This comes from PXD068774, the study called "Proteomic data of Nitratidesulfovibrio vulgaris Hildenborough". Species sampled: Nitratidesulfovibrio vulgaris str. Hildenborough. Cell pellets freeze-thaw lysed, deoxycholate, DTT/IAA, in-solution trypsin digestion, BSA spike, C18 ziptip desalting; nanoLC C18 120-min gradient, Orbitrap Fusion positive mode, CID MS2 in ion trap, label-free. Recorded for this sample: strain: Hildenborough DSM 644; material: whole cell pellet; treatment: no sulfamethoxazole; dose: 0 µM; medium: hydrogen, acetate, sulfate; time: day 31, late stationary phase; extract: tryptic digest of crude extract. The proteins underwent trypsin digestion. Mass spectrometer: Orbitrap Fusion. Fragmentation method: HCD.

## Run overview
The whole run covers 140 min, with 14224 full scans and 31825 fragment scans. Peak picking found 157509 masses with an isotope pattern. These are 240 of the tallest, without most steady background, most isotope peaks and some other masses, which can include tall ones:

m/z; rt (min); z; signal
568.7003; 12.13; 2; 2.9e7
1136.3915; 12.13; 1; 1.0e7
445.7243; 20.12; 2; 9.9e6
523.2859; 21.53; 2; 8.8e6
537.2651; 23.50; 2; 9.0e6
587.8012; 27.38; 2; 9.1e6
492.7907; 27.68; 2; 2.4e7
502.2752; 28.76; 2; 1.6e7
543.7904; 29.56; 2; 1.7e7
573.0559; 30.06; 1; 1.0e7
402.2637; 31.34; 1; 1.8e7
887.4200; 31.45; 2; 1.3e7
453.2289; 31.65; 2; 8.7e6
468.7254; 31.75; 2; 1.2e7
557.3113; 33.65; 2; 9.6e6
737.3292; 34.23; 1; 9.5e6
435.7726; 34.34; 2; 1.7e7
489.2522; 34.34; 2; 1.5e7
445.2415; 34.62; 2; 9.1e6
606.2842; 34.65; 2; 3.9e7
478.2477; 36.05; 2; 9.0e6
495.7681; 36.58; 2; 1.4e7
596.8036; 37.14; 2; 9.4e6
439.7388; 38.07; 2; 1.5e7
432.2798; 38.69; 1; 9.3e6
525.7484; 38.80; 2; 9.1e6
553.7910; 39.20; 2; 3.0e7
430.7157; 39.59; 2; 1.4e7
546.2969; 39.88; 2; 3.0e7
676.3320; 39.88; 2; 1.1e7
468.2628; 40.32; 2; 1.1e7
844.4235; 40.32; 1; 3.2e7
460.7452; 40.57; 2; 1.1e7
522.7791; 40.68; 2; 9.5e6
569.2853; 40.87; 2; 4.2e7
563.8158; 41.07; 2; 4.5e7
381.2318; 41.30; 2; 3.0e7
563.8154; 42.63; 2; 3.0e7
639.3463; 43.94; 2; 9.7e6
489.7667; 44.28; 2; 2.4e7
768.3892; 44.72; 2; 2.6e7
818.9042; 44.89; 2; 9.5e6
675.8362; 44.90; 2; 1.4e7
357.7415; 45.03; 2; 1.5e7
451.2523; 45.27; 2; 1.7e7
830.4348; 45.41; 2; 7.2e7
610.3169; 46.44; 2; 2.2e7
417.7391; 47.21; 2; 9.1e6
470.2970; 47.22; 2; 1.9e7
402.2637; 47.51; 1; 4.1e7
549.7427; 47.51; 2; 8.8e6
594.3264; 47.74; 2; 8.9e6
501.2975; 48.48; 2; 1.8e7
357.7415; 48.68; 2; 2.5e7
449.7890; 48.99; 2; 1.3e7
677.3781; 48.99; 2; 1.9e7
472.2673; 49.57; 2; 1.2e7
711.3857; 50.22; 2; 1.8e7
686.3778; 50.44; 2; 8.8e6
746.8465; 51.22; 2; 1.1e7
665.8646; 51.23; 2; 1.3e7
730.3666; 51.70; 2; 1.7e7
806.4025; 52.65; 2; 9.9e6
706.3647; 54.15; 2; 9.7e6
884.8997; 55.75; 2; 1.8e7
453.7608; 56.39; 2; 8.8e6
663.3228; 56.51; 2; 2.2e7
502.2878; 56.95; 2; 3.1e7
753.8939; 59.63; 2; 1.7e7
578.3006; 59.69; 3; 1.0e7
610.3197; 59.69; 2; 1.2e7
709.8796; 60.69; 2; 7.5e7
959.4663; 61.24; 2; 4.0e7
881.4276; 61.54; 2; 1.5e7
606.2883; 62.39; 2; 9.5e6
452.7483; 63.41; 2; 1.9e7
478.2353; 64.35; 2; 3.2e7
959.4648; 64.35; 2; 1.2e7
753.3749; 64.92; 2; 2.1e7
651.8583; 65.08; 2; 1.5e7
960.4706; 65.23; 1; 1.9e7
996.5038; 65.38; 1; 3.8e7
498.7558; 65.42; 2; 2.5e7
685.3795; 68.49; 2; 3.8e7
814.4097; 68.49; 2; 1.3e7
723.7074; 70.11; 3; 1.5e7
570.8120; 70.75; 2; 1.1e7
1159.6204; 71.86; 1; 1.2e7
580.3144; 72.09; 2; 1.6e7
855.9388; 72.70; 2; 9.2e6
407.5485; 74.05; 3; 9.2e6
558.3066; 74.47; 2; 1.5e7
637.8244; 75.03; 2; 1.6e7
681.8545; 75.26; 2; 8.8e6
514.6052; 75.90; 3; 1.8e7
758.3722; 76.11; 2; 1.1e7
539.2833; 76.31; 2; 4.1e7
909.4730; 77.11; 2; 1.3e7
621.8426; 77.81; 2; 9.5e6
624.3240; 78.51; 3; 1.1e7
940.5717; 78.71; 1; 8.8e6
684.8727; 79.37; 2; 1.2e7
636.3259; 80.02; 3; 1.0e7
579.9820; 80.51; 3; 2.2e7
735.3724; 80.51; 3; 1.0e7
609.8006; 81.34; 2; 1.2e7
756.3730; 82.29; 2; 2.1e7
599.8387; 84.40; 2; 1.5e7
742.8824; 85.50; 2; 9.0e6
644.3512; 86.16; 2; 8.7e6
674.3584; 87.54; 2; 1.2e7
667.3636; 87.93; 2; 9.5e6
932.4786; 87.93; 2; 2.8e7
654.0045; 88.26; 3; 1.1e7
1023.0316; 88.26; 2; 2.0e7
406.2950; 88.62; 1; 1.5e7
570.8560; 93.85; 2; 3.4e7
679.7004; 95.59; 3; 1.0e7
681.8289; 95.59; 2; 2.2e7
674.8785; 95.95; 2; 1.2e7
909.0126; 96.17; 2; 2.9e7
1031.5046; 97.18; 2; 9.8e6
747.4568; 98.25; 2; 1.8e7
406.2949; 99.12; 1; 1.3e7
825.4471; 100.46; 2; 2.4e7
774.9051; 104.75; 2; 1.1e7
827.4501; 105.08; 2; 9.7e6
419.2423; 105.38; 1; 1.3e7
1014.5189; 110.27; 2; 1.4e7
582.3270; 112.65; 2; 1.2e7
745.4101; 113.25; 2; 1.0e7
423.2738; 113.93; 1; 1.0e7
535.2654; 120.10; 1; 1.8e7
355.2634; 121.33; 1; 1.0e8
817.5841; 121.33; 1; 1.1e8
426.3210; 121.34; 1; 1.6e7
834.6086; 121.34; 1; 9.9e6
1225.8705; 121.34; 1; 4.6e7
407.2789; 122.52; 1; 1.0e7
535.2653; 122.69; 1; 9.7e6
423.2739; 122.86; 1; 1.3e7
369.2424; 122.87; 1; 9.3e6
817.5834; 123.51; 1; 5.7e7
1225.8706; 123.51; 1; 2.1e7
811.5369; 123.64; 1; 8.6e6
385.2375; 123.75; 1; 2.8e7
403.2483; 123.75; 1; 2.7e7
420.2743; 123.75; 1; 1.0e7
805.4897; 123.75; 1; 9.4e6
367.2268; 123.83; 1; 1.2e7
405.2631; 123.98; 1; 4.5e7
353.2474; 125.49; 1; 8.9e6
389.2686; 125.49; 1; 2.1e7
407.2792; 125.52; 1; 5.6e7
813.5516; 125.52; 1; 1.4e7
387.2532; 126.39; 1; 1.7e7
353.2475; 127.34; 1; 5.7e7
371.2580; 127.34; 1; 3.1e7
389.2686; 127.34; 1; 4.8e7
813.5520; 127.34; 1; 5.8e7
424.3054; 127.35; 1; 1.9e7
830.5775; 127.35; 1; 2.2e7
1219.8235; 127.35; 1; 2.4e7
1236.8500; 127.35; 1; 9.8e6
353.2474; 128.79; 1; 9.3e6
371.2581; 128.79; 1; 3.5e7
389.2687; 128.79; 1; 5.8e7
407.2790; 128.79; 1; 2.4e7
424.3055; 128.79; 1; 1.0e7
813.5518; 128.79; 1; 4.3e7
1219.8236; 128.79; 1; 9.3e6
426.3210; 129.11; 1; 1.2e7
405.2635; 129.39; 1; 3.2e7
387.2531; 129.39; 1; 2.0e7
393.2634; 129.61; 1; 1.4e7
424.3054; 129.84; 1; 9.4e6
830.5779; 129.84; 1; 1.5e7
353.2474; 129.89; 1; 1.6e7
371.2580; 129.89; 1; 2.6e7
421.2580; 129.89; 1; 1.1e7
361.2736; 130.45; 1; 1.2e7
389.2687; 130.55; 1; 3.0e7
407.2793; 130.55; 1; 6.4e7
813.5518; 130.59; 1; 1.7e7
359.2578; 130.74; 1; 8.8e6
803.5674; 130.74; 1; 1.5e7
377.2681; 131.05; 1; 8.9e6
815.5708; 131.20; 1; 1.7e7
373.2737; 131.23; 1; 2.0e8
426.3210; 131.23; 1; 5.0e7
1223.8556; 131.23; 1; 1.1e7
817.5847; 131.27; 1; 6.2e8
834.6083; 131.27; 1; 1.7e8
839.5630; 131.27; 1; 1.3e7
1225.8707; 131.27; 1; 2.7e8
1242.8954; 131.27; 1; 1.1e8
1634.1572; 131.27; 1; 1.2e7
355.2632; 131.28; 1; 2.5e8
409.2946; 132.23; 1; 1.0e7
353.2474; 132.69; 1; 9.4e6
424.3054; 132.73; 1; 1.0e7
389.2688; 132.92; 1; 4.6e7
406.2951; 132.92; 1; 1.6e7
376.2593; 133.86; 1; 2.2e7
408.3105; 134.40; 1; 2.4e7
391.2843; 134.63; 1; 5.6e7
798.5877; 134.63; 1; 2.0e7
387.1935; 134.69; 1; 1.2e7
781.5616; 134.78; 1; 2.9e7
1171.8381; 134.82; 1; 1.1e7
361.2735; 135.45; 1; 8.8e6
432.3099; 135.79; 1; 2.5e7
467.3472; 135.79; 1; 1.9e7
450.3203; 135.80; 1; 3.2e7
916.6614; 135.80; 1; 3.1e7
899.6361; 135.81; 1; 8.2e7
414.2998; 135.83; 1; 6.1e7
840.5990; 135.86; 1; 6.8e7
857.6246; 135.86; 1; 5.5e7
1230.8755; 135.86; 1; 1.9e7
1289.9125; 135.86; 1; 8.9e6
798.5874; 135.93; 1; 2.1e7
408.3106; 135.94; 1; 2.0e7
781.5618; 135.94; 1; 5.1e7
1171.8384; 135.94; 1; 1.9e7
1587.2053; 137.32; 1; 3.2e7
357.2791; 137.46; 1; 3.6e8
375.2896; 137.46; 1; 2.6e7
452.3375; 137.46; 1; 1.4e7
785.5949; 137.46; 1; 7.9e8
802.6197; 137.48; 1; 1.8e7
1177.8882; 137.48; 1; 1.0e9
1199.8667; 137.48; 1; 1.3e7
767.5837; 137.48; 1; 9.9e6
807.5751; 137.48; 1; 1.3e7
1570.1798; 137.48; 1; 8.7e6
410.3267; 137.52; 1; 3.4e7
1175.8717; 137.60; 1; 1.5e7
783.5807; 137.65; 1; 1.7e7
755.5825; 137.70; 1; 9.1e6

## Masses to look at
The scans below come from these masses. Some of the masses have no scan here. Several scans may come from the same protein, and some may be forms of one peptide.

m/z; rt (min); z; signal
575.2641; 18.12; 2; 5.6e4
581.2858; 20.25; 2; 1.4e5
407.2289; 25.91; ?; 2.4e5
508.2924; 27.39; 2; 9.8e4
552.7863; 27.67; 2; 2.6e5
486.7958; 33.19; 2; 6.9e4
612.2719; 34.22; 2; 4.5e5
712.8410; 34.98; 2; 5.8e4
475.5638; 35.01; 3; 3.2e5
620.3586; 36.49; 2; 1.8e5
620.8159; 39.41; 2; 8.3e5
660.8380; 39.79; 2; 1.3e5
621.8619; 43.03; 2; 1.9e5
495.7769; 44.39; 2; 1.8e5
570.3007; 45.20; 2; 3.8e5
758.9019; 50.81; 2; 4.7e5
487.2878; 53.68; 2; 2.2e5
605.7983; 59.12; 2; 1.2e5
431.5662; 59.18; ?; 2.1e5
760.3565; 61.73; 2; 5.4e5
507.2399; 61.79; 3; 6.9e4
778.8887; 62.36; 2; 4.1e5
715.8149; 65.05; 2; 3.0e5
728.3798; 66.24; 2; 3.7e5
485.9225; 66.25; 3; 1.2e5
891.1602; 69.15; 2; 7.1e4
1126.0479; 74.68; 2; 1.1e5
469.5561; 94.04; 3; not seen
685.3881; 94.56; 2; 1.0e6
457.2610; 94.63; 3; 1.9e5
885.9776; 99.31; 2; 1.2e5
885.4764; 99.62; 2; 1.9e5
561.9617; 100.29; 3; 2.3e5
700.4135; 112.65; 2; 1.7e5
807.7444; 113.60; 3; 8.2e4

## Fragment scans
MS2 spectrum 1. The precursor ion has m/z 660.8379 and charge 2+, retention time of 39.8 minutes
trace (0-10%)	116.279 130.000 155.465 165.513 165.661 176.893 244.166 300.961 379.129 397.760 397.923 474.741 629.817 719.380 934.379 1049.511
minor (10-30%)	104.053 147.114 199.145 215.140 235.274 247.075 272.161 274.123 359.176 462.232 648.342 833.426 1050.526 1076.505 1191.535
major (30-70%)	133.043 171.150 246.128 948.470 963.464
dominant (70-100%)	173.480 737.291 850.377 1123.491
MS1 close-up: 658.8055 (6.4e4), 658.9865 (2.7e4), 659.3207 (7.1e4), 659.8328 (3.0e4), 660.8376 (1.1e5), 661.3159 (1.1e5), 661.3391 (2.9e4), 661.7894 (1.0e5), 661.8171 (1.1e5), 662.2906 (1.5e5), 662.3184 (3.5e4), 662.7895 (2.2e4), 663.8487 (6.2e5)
Proposed sequence: TIGAVNGMVAEMK - 0.90
Source protein: Methyl-accepting chemotaxis protein (DVU_2738, Q727W6)
Assigned peaks: 104.053 (imm. M), 147.114 (y1), 215.140 (b2), 244.166 (a3), 272.161 (b3), 1049.511 (y10)
Further peaks fit a co-eluting peptide: VVC[Carbamidomethyl]IIC[Carbamidomethyl]DTGER, 2+, precursor 661.32. Ions: 199.145 (b2), 359.176 (b3), 462.232 (y4), 737.291 (y6), 850.377 (y7), 1123.491 (y9)

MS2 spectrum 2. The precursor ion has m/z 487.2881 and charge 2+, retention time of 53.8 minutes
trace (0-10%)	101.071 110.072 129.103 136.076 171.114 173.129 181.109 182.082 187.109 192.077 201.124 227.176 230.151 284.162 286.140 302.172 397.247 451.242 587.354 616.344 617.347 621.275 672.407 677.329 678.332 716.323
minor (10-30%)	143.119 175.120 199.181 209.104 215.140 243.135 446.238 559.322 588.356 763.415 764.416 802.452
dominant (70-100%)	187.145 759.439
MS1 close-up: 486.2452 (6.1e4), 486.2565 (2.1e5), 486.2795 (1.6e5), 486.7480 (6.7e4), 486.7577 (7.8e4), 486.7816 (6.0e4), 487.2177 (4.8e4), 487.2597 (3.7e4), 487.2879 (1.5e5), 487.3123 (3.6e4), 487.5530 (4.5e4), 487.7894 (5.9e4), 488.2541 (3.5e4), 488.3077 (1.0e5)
Proposed sequence: TISILGVDR - 0.99
Source protein: Transcriptional regulator, AraC family (Dvul_0851, A0A0H3A6W9)
Assigned peaks: 143.119 (LG-CO internal), 171.114 (LG internal), 173.129 (IS-CO internal), 175.120 (y1), 187.145 (a2), 199.181 (IL-CO internal), 201.124 (IS internal), 215.140 (b2), 227.176 (IL internal), 284.162 (b3-H2O), 302.172 (b3), 397.247 (b4-H2O), 446.238 (y4), 559.322 (y5), 672.407 (y6), 759.439 (y7)

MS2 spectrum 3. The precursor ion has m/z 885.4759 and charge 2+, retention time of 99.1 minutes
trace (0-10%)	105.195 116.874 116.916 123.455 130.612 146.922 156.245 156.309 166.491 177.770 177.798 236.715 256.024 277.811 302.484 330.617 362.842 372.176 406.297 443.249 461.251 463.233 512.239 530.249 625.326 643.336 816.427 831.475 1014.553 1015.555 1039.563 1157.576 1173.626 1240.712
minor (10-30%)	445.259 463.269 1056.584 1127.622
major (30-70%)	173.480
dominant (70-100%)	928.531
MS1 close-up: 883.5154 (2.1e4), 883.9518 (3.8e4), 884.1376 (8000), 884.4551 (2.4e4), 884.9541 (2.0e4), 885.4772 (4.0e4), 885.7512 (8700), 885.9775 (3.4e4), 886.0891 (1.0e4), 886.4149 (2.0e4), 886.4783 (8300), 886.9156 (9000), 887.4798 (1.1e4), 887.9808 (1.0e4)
Proposed sequence: SALEELAQPPVFEALR - 0.90
Source protein: Uncharacterized protein (DVU_1219, Q72CR4)
Assigned peaks: 372.176 (LEE internal), 512.239 (b5-H2O), 530.249 (b5), 625.326 (b6-H2O), 643.336 (b6), 831.475 (y7), 928.531 (y8), 1039.563 (y9-NH3), 1056.584 (y9), 1127.622 (y10), 1240.712 (y11)

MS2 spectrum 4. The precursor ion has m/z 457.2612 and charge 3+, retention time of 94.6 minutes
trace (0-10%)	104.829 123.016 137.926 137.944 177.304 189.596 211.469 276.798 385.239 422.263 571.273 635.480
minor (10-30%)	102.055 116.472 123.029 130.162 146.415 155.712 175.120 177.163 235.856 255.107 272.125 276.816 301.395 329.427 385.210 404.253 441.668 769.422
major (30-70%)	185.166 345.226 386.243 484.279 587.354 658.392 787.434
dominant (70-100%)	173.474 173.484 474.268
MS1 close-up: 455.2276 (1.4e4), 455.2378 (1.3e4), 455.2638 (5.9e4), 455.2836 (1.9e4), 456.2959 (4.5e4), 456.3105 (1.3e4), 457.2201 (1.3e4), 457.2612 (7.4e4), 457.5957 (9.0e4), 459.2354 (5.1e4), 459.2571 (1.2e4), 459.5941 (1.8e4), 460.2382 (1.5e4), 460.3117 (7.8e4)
Proposed sequence: LVGDVVEAIEAVR - 0.99
Source protein: Methyl-accepting chemotaxis protein (DVU_2738, Q727W6)
Assigned peaks: 102.055 (imm. E), 175.120 (y1), 185.166 (a2), 272.125 (VGD internal), 345.226 (y3), 385.210 (b4), 474.268 (y4), 484.279 (b5), 587.354 (y5), 658.392 (y6), 769.422 (y7-H2O), 787.434 (y7)

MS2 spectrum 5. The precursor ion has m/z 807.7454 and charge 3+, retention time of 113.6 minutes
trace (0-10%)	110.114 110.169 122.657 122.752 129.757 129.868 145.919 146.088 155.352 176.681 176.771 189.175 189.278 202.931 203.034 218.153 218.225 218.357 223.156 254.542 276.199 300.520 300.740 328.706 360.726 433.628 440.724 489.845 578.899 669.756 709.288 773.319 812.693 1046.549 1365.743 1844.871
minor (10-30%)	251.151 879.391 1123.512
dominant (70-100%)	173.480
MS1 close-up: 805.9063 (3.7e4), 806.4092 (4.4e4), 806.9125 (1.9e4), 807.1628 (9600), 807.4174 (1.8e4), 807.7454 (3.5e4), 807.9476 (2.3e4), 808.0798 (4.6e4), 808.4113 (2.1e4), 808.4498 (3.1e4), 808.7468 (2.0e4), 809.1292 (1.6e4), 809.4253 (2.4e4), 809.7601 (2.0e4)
Proposed sequence: LGLTQGVLNGMTLPFAVC[Carbamidomethyl]DTDAK - 0.60
Source protein: Methyl-accepting chemotaxis protein (DVU_2738, Q727W6), if the peptide is right
Assigned peaks: 218.153 (y2), 709.288 (y6), 879.391 (y8), 1123.512 (y10)

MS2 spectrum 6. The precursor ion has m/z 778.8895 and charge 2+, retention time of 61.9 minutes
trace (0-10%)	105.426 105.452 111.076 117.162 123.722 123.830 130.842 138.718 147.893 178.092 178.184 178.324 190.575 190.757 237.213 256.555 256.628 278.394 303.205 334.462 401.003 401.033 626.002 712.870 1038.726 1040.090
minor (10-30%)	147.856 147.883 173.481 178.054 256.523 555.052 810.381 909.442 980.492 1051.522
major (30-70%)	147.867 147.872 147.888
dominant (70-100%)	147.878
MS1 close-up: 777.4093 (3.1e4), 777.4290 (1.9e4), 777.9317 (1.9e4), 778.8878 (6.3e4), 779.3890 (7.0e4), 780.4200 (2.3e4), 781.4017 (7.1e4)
Proposed sequence: LSAYAAAVSAGDFSAR - 0.90
Source protein: Methyl-accepting chemotaxis protein (DVU_2738, Q727W6)
Assigned peaks: 810.381 (y8), 909.442 (y9), 980.492 (y10), 1051.522 (y11)

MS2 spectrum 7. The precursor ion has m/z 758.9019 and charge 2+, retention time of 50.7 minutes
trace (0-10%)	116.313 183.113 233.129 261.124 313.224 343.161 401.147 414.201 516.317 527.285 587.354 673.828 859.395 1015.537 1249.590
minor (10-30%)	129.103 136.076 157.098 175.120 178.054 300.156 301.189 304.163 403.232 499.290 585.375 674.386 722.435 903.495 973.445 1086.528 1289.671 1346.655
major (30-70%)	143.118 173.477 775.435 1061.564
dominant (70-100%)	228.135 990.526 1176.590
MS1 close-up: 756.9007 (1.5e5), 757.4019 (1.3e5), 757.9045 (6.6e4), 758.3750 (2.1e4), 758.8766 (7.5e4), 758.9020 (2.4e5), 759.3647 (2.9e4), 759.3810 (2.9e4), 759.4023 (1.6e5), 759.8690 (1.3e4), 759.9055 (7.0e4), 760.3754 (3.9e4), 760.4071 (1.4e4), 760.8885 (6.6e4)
Proposed sequence: GVALDASQTSALVER - 0.99
Source protein: Uncharacterized protein (DVU_1219, Q72CR4)
Assigned peaks: 129.103 (a2), 157.098 (b2), 175.120 (y1), 228.135 (b3), 300.156 (ALD internal), 304.163 (y2), 403.232 (y3), 499.290 (y4-NH3), 516.317 (y4), 527.285 (b6), 587.354 (y5), 674.386 (y6), 775.435 (y7), 903.495 (y8), 990.526 (y9), 1061.564 (y10), 1176.590 (y11), 1289.671 (y12)

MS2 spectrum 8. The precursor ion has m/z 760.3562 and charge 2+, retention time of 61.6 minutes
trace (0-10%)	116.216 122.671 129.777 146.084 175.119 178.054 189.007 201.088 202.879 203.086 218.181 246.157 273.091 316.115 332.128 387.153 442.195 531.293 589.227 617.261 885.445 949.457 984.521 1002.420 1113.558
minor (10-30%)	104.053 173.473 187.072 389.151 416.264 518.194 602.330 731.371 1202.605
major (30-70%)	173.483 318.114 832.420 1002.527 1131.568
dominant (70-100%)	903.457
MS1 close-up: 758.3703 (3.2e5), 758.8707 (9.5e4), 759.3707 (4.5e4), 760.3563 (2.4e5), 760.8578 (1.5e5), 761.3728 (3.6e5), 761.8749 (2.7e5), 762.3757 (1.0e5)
Proposed sequence: DAMAEVATEADGIAR - 0.99
Source protein: Methyl-accepting chemotaxis protein (DVU_2738, Q727W6)
Assigned peaks: 104.053 (imm. M), 175.119 (y1), 187.072 (b2), 201.088 (AE internal), 203.086 (AM internal), 246.157 (y2), 316.115 (EAD internal), 318.114 (b3), 332.128 (MAE internal), 389.151 (b4), 416.264 (y4), 518.194 (b5), 531.293 (y5), 602.330 (y6), 617.261 (b6), 731.371 (y7), 832.420 (y8), 885.445 (y9-H2O), 903.457 (y9), 984.521 (y10-H2O), 1002.527 (y10), 1113.558 (y11-H2O), 1131.568 (y11), 1202.605 (y12)

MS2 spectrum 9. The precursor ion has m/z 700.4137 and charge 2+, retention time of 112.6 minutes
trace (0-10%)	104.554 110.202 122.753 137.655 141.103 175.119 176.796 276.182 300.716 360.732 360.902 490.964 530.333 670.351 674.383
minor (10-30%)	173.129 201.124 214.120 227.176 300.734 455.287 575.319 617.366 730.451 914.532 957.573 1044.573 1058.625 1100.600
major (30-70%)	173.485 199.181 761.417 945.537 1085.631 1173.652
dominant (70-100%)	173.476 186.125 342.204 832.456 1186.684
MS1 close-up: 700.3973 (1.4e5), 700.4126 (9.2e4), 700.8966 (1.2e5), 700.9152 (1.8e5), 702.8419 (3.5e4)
Proposed sequence: LLDLLASVVETAR - 0.99
Source protein: Transcriptional regulator, AraC family (Dvul_0851, A0A0H3A6W9)
Assigned peaks: 175.119 (y1), 199.181 (a2), 227.176 (b2), 342.204 (b3), 455.287 (b4), 575.319 (y5), 674.383 (y6), 761.417 (y7), 832.456 (y8), 945.537 (y9), 1058.625 (y10), 1173.652 (y11)

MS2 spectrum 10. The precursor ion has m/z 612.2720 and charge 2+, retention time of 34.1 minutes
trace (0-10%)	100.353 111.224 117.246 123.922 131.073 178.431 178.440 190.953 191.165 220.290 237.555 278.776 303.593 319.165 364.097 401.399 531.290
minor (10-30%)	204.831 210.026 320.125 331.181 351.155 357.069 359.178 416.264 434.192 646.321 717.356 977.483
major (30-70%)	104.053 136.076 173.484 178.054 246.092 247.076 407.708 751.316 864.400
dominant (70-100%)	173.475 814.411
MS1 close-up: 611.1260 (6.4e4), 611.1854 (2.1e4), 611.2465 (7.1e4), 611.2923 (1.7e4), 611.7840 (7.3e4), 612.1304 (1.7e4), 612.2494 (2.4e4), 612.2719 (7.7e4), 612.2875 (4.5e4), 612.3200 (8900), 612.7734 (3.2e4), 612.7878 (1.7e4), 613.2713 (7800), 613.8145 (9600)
Proposed sequence: MDYPADDAIGR - 0.99
Source protein: Methyl-accepting chemotaxis protein (DVU_2738, Q727W6)
Assigned peaks: 104.053 (imm. M), 136.076 (imm. Y), 247.076 (b2), 359.178 (y7++), 407.708 (y8++), 416.264 (y4), 531.290 (y5), 646.321 (y6), 717.356 (y7), 814.411 (y8), 977.483 (y9)

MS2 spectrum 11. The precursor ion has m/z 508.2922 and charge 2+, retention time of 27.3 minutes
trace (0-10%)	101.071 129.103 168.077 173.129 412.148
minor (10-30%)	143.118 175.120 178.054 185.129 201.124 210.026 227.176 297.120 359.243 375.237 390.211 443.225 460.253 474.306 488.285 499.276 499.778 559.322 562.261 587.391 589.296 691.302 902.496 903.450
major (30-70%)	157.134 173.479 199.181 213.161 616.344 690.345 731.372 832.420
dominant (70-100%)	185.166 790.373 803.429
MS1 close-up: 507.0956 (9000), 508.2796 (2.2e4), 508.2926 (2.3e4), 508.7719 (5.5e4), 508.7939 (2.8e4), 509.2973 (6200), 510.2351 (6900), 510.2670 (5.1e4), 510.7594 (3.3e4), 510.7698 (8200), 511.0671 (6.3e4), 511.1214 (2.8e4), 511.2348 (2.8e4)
Proposed sequence: IVLTETSPR - 0.99
Source protein: Sulfate transporter family protein (DVU_1999, Q72AJ3)
Assigned peaks: 175.120 (y1), 185.166 (a2), 213.161 (b2), 443.225 (y4-NH3), 460.253 (y4), 499.778 (prec-NH3++), 589.296 (y5), 690.345 (y6), 803.429 (y7), 902.496 (y8)

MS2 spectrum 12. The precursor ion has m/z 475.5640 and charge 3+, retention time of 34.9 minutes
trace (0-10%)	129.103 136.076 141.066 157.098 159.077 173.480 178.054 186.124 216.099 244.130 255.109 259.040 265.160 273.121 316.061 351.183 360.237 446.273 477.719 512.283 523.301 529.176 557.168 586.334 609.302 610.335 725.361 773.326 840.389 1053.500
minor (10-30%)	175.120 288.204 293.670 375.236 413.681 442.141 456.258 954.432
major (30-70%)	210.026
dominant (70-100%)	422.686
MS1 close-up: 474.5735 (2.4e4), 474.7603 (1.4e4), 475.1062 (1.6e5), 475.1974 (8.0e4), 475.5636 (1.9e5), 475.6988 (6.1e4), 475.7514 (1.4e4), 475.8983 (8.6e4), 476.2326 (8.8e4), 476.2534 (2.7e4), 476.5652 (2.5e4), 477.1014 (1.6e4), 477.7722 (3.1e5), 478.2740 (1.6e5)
Proposed sequence: VGTNVNDDSYGKR - 0.99
Source protein: Methyl-accepting chemotaxis protein (DVU_2738, Q727W6)
Assigned peaks: 129.103 (a2), 136.076 (imm. Y), 157.098 (b2), 175.120 (y1), 255.109 (GTN-H2O internal), 273.121 (GTN internal), 360.237 (y3), 477.719 (y8++), 523.301 (y4), 610.335 (y5), 725.361 (y6), 840.389 (y7), 954.432 (y8), 1053.500 (y9)

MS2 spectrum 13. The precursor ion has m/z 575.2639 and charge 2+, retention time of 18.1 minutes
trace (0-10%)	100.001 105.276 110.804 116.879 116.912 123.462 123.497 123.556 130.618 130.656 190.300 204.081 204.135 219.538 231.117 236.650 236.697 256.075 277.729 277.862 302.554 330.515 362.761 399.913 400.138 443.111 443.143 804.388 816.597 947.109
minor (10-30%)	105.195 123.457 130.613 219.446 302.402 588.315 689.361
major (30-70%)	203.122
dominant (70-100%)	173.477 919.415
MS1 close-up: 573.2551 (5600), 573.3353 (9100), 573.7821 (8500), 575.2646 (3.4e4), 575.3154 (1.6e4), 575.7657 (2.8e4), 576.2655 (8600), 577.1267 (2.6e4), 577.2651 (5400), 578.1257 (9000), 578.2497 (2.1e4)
Proposed sequence: MVDDTADQVR - 0.90
Source protein: Methyl-accepting chemotaxis protein (DVU_2738, Q727W6)
Assigned peaks: 203.122 (a2), 231.117 (b2), 588.315 (y5), 689.361 (y6), 804.388 (y7), 919.415 (y8)

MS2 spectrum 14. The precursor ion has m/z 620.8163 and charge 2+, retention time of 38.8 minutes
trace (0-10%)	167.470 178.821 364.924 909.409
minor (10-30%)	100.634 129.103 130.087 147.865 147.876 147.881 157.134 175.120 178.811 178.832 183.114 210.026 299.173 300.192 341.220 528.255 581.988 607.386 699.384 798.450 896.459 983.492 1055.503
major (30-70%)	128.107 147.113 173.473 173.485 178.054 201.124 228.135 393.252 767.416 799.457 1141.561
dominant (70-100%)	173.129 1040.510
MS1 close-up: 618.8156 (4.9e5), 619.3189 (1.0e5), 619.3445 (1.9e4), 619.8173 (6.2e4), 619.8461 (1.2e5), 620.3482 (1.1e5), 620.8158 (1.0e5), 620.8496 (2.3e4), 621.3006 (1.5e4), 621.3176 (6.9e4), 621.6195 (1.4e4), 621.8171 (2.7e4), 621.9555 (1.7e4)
Proposed sequence: VTGSEC[Carbamidomethyl]TIFVK - 0.99
Source protein: Methyl-accepting chemotaxis protein (DVU_2738, Q727W6)
Assigned peaks: 129.103 (y1-H2O), 130.087 (y1-NH3), 147.113 (y1), 173.129 (a2), 183.114 (b2-H2O), 201.124 (b2), 393.252 (y3), 607.386 (y5), 767.416 (y6), 896.459 (y7), 983.492 (y8), 1040.510 (y9), 1141.561 (y10)

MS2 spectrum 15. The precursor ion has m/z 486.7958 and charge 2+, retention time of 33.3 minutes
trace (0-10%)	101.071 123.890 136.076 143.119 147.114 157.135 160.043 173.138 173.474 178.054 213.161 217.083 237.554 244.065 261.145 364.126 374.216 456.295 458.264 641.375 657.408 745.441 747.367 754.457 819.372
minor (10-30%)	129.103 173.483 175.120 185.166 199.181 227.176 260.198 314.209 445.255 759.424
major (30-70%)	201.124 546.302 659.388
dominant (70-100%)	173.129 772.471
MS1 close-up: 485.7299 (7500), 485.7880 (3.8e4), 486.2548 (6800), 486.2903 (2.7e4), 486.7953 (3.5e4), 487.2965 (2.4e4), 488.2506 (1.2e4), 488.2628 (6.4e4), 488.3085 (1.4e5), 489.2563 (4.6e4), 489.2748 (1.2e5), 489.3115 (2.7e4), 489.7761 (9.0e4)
Proposed sequence: TVLLTAQAR - 0.99
Source protein: Sulfate transporter family protein (DVU_1999, Q72AJ3)
Assigned peaks: 101.071 (imm. Q), 173.129 (a2), 175.120 (y1), 185.166 (VL-CO internal), 199.181 (LL-CO internal), 201.124 (b2), 213.161 (VL internal), 227.176 (LL internal), 314.209 (b3), 374.216 (y3), 445.255 (y4), 546.302 (y5), 641.375 (y6-H2O), 659.388 (y6), 754.457 (y7-H2O), 772.471 (y7)

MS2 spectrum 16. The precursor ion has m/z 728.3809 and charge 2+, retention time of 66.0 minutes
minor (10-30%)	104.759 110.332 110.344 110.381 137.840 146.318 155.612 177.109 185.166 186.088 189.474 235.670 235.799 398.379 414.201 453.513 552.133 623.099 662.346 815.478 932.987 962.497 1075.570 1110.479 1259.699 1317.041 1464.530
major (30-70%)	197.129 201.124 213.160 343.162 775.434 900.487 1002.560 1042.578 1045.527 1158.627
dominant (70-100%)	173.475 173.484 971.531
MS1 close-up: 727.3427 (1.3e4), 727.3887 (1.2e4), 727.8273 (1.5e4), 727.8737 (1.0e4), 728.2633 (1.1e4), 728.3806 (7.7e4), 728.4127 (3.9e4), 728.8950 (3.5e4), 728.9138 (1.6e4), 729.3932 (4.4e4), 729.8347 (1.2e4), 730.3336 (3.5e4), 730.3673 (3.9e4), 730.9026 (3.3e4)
Proposed sequence: DLNAAANELAAQVR - 0.90
Source protein: Methyl-accepting chemotaxis protein (DVU_2738, Q727W6)
Assigned peaks: 201.124 (a2), 343.162 (b3), 414.201 (b4), 900.487 (y8), 971.531 (y9), 1042.578 (y10)

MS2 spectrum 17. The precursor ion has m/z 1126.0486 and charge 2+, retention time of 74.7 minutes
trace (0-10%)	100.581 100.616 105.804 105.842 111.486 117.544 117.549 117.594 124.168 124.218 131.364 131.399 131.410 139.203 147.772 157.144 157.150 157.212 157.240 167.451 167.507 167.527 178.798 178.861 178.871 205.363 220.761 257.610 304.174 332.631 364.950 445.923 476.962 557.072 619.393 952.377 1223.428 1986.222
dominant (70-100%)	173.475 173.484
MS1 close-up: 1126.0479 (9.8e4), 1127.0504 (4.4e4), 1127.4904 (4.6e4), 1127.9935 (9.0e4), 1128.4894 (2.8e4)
Proposed sequence: none found

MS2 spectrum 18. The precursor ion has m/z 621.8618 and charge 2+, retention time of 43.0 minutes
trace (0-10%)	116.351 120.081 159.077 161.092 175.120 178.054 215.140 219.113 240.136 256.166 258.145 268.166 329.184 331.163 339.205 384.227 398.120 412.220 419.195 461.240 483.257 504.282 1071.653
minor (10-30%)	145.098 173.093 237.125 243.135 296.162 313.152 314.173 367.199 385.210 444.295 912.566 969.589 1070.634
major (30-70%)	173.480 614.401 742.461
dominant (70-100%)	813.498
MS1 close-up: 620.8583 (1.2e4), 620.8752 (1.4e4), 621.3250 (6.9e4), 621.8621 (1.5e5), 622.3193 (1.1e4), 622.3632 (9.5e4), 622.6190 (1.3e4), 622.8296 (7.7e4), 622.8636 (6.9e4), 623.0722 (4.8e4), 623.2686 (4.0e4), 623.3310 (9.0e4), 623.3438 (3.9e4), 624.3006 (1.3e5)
Proposed sequence: TATGVAQGIVVAR - 0.99
Source protein: Uncharacterized protein (DVU_1219, Q72CR4)
Assigned peaks: 145.098 (a2), 159.077 (TG internal), 173.093 (b2), 175.120 (y1), 240.136 (TGV-H2O internal), 258.145 (TGV internal), 313.152 (b4-H2O), 329.184 (ATGV internal), 331.163 (b4), 412.220 (b5-H2O), 444.295 (y4), 483.257 (b6-H2O), 614.401 (y6), 742.461 (y7), 813.498 (y8), 912.566 (y9), 969.589 (y10), 1070.634 (y11)

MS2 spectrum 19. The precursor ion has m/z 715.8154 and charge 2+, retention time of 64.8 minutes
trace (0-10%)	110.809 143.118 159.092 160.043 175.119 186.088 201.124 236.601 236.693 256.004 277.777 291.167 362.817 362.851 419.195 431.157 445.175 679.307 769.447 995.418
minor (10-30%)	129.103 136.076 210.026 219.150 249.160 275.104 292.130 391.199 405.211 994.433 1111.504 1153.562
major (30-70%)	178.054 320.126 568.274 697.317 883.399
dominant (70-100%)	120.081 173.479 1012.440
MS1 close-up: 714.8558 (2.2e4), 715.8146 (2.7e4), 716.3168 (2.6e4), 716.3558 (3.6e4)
Proposed sequence: N[Deamidated]GFVEWEYNGSK - 0.98
Source protein: Methyl-accepting chemotaxis protein (DVU_2738, Q727W6)
Assigned peaks: 120.081 (imm. F), 129.103 (y1-H2O), 136.076 (imm. Y), 159.092 (imm. W), 291.167 (y3), 292.130 (a3), 320.126 (b3), 391.199 (a4), 405.211 (y4), 419.195 (b4), 445.175 (EWE internal), 568.274 (y5), 679.307 (y6-H2O), 697.317 (y6), 883.399 (y7), 994.433 (y8-H2O), 995.418 (y8-NH3), 1012.440 (y8), 1111.504 (y9)

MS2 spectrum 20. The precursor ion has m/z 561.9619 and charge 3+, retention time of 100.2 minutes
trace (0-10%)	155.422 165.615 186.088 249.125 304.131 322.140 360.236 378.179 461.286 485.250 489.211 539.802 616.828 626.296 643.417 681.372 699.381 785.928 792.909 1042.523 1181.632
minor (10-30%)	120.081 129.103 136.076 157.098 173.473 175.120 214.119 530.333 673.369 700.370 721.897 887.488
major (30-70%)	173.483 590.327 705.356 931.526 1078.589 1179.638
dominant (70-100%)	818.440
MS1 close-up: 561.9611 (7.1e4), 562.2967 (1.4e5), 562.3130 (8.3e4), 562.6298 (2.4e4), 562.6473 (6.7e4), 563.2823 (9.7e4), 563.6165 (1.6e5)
Proposed sequence: VGGAGYTFILDETGKR - 0.99
Source protein: Methyl-accepting chemotaxis protein (DVU_2738, Q727W6)
Assigned peaks: 120.081 (imm. F), 129.103 (a2), 136.076 (imm. Y), 157.098 (b2), 175.120 (y1), 186.088 (GGA internal), 214.119 (b3), 249.125 (TF internal), 304.131 (GYT-H2O internal), 322.140 (GYT internal), 360.236 (y3), 461.286 (y4), 539.802 (y9++), 590.327 (y5), 700.370 (y12++), 705.356 (y6), 792.909 (y15++), 818.440 (y7), 931.526 (y8), 1078.589 (y9), 1179.638 (y10)

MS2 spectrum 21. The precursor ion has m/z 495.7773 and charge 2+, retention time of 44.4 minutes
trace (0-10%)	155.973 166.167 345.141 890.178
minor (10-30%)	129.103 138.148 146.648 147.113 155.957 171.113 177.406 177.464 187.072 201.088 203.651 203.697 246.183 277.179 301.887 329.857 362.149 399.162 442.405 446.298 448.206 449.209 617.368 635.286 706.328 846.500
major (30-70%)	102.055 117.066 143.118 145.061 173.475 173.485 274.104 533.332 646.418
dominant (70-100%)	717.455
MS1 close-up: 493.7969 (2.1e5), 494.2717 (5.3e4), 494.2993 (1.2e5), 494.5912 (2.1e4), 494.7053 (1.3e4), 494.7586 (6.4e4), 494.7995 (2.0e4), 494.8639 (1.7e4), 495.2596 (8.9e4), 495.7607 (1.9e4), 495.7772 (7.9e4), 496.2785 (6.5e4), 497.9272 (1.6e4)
Proposed sequence: SGEALSSIVK - 0.99
Source protein: Methyl-accepting chemotaxis protein (DVU_2738, Q727W6)
Assigned peaks: 102.055 (imm. E), 117.066 (a2), 129.103 (y1-H2O), 145.061 (b2), 147.113 (y1), 187.072 (GE internal), 201.088 (EA internal), 246.183 (y2), 274.104 (b3), 345.141 (b4), 446.298 (y4), 533.332 (y5), 646.418 (y6), 717.455 (y7), 846.500 (y8)

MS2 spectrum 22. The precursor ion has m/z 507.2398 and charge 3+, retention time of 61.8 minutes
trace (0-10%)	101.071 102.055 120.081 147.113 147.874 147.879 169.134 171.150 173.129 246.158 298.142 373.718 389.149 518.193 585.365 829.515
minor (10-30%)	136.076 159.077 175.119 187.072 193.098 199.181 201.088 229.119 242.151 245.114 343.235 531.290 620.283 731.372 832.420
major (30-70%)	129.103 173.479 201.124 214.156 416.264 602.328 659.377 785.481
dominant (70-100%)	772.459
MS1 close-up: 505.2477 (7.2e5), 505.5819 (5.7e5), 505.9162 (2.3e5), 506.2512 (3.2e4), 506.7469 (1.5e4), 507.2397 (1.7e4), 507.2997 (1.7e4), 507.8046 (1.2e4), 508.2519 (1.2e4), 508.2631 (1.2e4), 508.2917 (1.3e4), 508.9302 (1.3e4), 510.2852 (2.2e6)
The same neutral mass as scan 8, at another charge and at about the same time. Recurring here: that scan's b5, y1, y2, y4, y5, y6, y7 and y8.
Proposed sequence: DAMAEVATEADGIAR - 0.99
Source protein: Methyl-accepting chemotaxis protein (DVU_2738, Q727W6)
Assigned peaks: 102.055 (imm. E), 159.077 (a2), 175.119 (y1), 187.072 (b2), 242.151 (GIA internal), 246.158 (y2), 389.149 (b4), 416.264 (y4), 518.193 (b5), 531.290 (y5), 602.328 (y6), 731.372 (y7), 832.420 (y8)

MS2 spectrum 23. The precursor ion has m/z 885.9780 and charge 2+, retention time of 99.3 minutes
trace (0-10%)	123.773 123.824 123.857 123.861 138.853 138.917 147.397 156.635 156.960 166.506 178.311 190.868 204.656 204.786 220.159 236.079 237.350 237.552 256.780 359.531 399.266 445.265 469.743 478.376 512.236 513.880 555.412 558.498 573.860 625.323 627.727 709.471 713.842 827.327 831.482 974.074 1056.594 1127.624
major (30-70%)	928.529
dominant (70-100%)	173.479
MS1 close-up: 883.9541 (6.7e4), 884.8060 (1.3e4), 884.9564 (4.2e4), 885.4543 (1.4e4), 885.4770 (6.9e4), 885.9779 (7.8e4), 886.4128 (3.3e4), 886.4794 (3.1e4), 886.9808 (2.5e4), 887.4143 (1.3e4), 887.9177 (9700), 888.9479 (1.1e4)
Proposed sequence: SALEELAQPPVFEALR at M+1 - 0.65
Source protein: Uncharacterized protein (DVU_1219, Q72CR4), if the peptide is right
Assigned peaks: 512.236 (b5-H2O), 625.323 (b6-H2O), 831.482 (y7), 928.529 (y8), 1056.594 (y9), 1127.624 (y10)

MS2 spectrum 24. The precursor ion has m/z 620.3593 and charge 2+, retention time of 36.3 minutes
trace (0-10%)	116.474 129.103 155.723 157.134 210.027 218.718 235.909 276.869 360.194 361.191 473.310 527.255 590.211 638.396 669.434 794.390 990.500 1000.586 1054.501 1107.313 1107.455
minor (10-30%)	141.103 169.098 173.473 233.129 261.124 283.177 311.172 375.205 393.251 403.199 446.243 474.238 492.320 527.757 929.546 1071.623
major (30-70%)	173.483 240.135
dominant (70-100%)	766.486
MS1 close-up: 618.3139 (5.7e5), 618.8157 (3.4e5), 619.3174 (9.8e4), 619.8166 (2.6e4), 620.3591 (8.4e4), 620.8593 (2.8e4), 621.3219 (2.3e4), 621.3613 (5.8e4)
Proposed sequence: APAAYPPVVVQK - 0.99
Source protein: Uncharacterized protein (DVU_1219, Q72CR4)
Assigned peaks: 129.103 (y1-H2O), 141.103 (a2), 169.098 (b2), 233.129 (YP-CO internal), 240.135 (b3), 261.124 (YP internal), 283.177 (a4), 311.172 (b4), 393.251 (PPVV internal), 403.199 (PAAY internal), 446.243 (a5), 473.310 (y4), 474.238 (b5), 492.320 (PPVVV internal), 669.434 (y6), 766.486 (y7), 929.546 (y8), 1000.586 (y9), 1071.623 (y10)

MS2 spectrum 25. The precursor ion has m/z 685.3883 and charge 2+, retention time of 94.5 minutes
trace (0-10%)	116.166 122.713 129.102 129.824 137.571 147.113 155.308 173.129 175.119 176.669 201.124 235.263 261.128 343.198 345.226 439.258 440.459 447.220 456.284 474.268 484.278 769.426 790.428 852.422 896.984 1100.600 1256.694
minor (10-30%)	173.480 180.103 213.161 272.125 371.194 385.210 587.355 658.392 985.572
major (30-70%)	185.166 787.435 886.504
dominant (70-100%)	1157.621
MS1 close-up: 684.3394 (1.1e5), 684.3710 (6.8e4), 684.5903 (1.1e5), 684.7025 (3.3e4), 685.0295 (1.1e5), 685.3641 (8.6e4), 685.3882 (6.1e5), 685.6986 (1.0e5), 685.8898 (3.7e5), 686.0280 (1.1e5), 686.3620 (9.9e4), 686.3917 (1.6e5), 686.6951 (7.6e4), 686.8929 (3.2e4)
Same neutral mass as scan 4, at another charge and at about the same time. The peaks in common include scan 4's b4, b5, y1, y3, y4, y5, y6 and y7.
Proposed sequence: LVGDVVEAIEAVR - 0.99
Source protein: Methyl-accepting chemotaxis protein (DVU_2738, Q727W6)
Assigned peaks: 175.119 (y1), 185.166 (a2), 213.161 (b2), 272.125 (VGD internal), 345.226 (y3), 371.194 (VGDV internal), 385.210 (b4), 456.284 (a5), 474.268 (y4), 484.278 (b5), 587.355 (y5), 658.392 (y6), 769.426 (y7-H2O), 787.435 (y7), 886.504 (y8), 985.572 (y9), 1100.600 (y10), 1157.621 (y11), 1256.694 (y12)

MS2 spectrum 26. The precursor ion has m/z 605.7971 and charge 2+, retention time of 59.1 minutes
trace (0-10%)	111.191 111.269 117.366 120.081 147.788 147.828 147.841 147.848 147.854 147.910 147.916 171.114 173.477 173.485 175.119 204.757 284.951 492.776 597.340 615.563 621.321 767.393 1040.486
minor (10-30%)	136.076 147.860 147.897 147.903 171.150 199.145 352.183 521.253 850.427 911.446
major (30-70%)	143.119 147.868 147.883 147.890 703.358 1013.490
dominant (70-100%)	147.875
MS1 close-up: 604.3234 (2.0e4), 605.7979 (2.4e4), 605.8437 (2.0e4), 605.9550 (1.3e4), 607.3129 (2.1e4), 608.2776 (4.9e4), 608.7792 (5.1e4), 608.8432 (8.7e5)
Proposed sequence: GIEGSFVSGMAR - 0.90
Source protein: Uncharacterized protein (DVU_1219, Q72CR4)
Assigned peaks: 120.081 (imm. F), 143.119 (a2), 171.114 (b2), 175.119 (y1), 521.253 (y5), 767.393 (y7), 911.446 (y9), 1040.486 (y10)

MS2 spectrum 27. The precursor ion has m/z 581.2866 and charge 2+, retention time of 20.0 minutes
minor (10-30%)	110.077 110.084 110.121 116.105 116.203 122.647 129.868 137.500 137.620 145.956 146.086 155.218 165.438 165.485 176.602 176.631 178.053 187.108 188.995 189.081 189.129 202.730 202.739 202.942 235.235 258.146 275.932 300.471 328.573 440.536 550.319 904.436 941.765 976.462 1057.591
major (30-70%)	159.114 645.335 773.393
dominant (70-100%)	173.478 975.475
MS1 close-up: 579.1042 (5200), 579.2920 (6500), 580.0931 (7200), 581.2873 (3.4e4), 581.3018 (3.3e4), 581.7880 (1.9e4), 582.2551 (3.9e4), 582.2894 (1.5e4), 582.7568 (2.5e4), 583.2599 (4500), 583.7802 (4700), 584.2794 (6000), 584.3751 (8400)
Proposed sequence: SVAMQDQQVR - 0.90
Source protein: Methyl-accepting chemotaxis protein (DVU_2738, Q727W6)
Assigned peaks: 159.114 (a2), 187.108 (b2), 258.146 (b3), 645.335 (y5), 773.393 (y6), 904.436 (y7), 975.475 (y8)

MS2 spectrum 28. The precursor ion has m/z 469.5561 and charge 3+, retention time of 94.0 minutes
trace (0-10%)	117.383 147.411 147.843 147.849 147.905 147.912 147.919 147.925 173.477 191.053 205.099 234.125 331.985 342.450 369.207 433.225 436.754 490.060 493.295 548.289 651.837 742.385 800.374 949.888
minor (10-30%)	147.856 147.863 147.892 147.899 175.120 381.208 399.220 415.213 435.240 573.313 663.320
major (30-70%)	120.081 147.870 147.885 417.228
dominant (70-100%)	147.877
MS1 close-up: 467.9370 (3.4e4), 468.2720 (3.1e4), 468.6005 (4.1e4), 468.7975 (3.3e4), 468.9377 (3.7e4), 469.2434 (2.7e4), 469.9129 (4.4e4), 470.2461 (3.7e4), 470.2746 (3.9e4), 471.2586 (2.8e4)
Proposed sequence: FGVAMTHDEMLR - 0.90
Source protein: Methyl-accepting chemotaxis protein (DVU_2738, Q727W6)
Assigned peaks: 120.081 (imm. F), 175.120 (y1), 205.099 (b2), 548.289 (y4), 663.320 (y5), 800.374 (y6)

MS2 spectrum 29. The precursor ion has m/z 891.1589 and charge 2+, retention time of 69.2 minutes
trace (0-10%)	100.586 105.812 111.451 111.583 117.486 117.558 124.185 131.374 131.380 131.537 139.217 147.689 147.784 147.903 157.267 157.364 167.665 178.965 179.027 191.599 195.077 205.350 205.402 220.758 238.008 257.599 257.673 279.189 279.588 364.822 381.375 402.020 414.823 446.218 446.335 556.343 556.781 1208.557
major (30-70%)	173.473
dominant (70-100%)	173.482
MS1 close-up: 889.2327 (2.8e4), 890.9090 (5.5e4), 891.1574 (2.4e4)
Proposed sequence: none found

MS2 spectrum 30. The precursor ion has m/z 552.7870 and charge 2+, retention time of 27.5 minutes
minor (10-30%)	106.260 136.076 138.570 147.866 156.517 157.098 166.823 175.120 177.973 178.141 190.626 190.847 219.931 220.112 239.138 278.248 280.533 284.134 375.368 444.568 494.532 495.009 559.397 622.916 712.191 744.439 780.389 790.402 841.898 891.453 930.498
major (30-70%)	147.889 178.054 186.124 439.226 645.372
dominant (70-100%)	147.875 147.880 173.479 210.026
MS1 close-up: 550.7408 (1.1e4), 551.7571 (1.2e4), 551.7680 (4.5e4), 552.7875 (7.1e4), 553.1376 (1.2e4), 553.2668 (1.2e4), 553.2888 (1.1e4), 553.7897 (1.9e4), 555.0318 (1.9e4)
Proposed sequence: SSDAVQQLTR - 0.90
Source protein: Methyl-accepting chemotaxis protein (DVU_2738, Q727W6)
Assigned peaks: 175.120 (y1), 645.372 (y5), 744.439 (y6), 930.498 (y8)

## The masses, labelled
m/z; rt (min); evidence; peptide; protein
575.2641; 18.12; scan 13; MVDDTADQVR; Methyl-accepting chemotaxis protein (Q727W6)
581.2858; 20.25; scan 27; SVAMQDQQVR; Methyl-accepting chemotaxis protein (Q727W6)
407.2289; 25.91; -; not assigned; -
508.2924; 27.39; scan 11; IVLTETSPR; Sulfate transporter family protein (Q72AJ3)
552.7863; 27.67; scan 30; SSDAVQQLTR; Methyl-accepting chemotaxis protein (Q727W6)
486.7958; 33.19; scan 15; TVLLTAQAR; Sulfate transporter family protein (Q72AJ3)
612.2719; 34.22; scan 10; MDYPADDAIGR; Methyl-accepting chemotaxis protein (Q727W6)
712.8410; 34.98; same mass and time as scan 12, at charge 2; VGTNVNDDSYGKR; Methyl-accepting chemotaxis protein (Q727W6)
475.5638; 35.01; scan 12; VGTNVNDDSYGKR; Methyl-accepting chemotaxis protein (Q727W6)
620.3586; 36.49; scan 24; APAAYPPVVVQK; Uncharacterized protein (Q72CR4)
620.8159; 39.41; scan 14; VTGSEC[Carbamidomethyl]TIFVK; Methyl-accepting chemotaxis protein (Q727W6)
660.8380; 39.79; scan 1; TIGAVNGMVAEMK; Methyl-accepting chemotaxis protein (Q727W6)
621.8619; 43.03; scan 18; TATGVAQGIVVAR; Uncharacterized protein (Q72CR4)
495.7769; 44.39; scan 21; SGEALSSIVK; Methyl-accepting chemotaxis protein (Q727W6)
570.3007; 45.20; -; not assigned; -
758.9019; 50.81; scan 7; GVALDASQTSALVER; Uncharacterized protein (Q72CR4)
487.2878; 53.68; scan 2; TISILGVDR; Transcriptional regulator, AraC family (A0A0H3A6W9)
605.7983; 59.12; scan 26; GIEGSFVSGMAR; Uncharacterized protein (Q72CR4)
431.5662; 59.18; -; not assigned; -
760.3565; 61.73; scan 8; DAMAEVATEADGIAR; Methyl-accepting chemotaxis protein (Q727W6)
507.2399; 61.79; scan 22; DAMAEVATEADGIAR; Methyl-accepting chemotaxis protein (Q727W6)
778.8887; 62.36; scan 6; LSAYAAAVSAGDFSAR; Methyl-accepting chemotaxis protein (Q727W6)
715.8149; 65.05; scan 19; N[Deamidated]GFVEWEYNGSK; Methyl-accepting chemotaxis protein (Q727W6)
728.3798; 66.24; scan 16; DLNAAANELAAQVR; Methyl-accepting chemotaxis protein (Q727W6)
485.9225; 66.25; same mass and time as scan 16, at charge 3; DLNAAANELAAQVR; Methyl-accepting chemotaxis protein (Q727W6)
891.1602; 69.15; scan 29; not assigned; -
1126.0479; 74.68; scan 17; not assigned; -
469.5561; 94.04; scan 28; FGVAMTHDEMLR; Methyl-accepting chemotaxis protein (Q727W6)
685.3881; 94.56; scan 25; LVGDVVEAIEAVR; Methyl-accepting chemotaxis protein (Q727W6)
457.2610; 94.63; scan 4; LVGDVVEAIEAVR; Methyl-accepting chemotaxis protein (Q727W6)
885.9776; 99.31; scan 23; SALEELAQPPVFEALR at M+1 (uncertain); Uncharacterized protein (Q72CR4), if the peptide is right
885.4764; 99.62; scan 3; SALEELAQPPVFEALR; Uncharacterized protein (Q72CR4)
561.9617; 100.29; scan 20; VGGAGYTFILDETGKR; Methyl-accepting chemotaxis protein (Q727W6)
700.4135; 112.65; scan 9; LLDLLASVVETAR; Transcriptional regulator, AraC family (A0A0H3A6W9)
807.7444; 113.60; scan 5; LGLTQGVLNGMTLPFAVC[Carbamidomethyl]DTDAK (uncertain); Methyl-accepting chemotaxis protein (Q727W6), if the peptide is right

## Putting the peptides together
- Scans 1, 4, 6, 8, 10, 12, 13, 14, 16, 19, 20, 21, 22, 25, 27, 28 and 30: 15 peptides of Methyl-accepting chemotaxis protein (DVU_2738, Q727W6). These scans cover residues 46-55, 126-136, 226-241, 248-260, 266-277, 291-302, 341-380, 511-539, 593-605, 716-735 and 772-781 of its 801 residues. Scan 5 may belong here too.
- Scans 2 and 9: 2 peptides of Transcriptional regulator, AraC family (Dvul_0851, A0A0H3A6W9). These scans cover residues 82-90 and 135-147 of its 285 residues.
- Scans 3, 7, 18, 24 and 26: 5 peptides of Uncharacterized protein (DVU_1219, Q72CR4). These scans cover residues 129-144, 256-270, 609-632 and 638-650 of its 731 residues. Scan 23 may belong here too.
- Scans 11 and 15: 2 peptides of Sulfate transporter family protein (DVU_1999, Q72AJ3). These scans cover residues 521-529 and 682-690 of its 714 residues.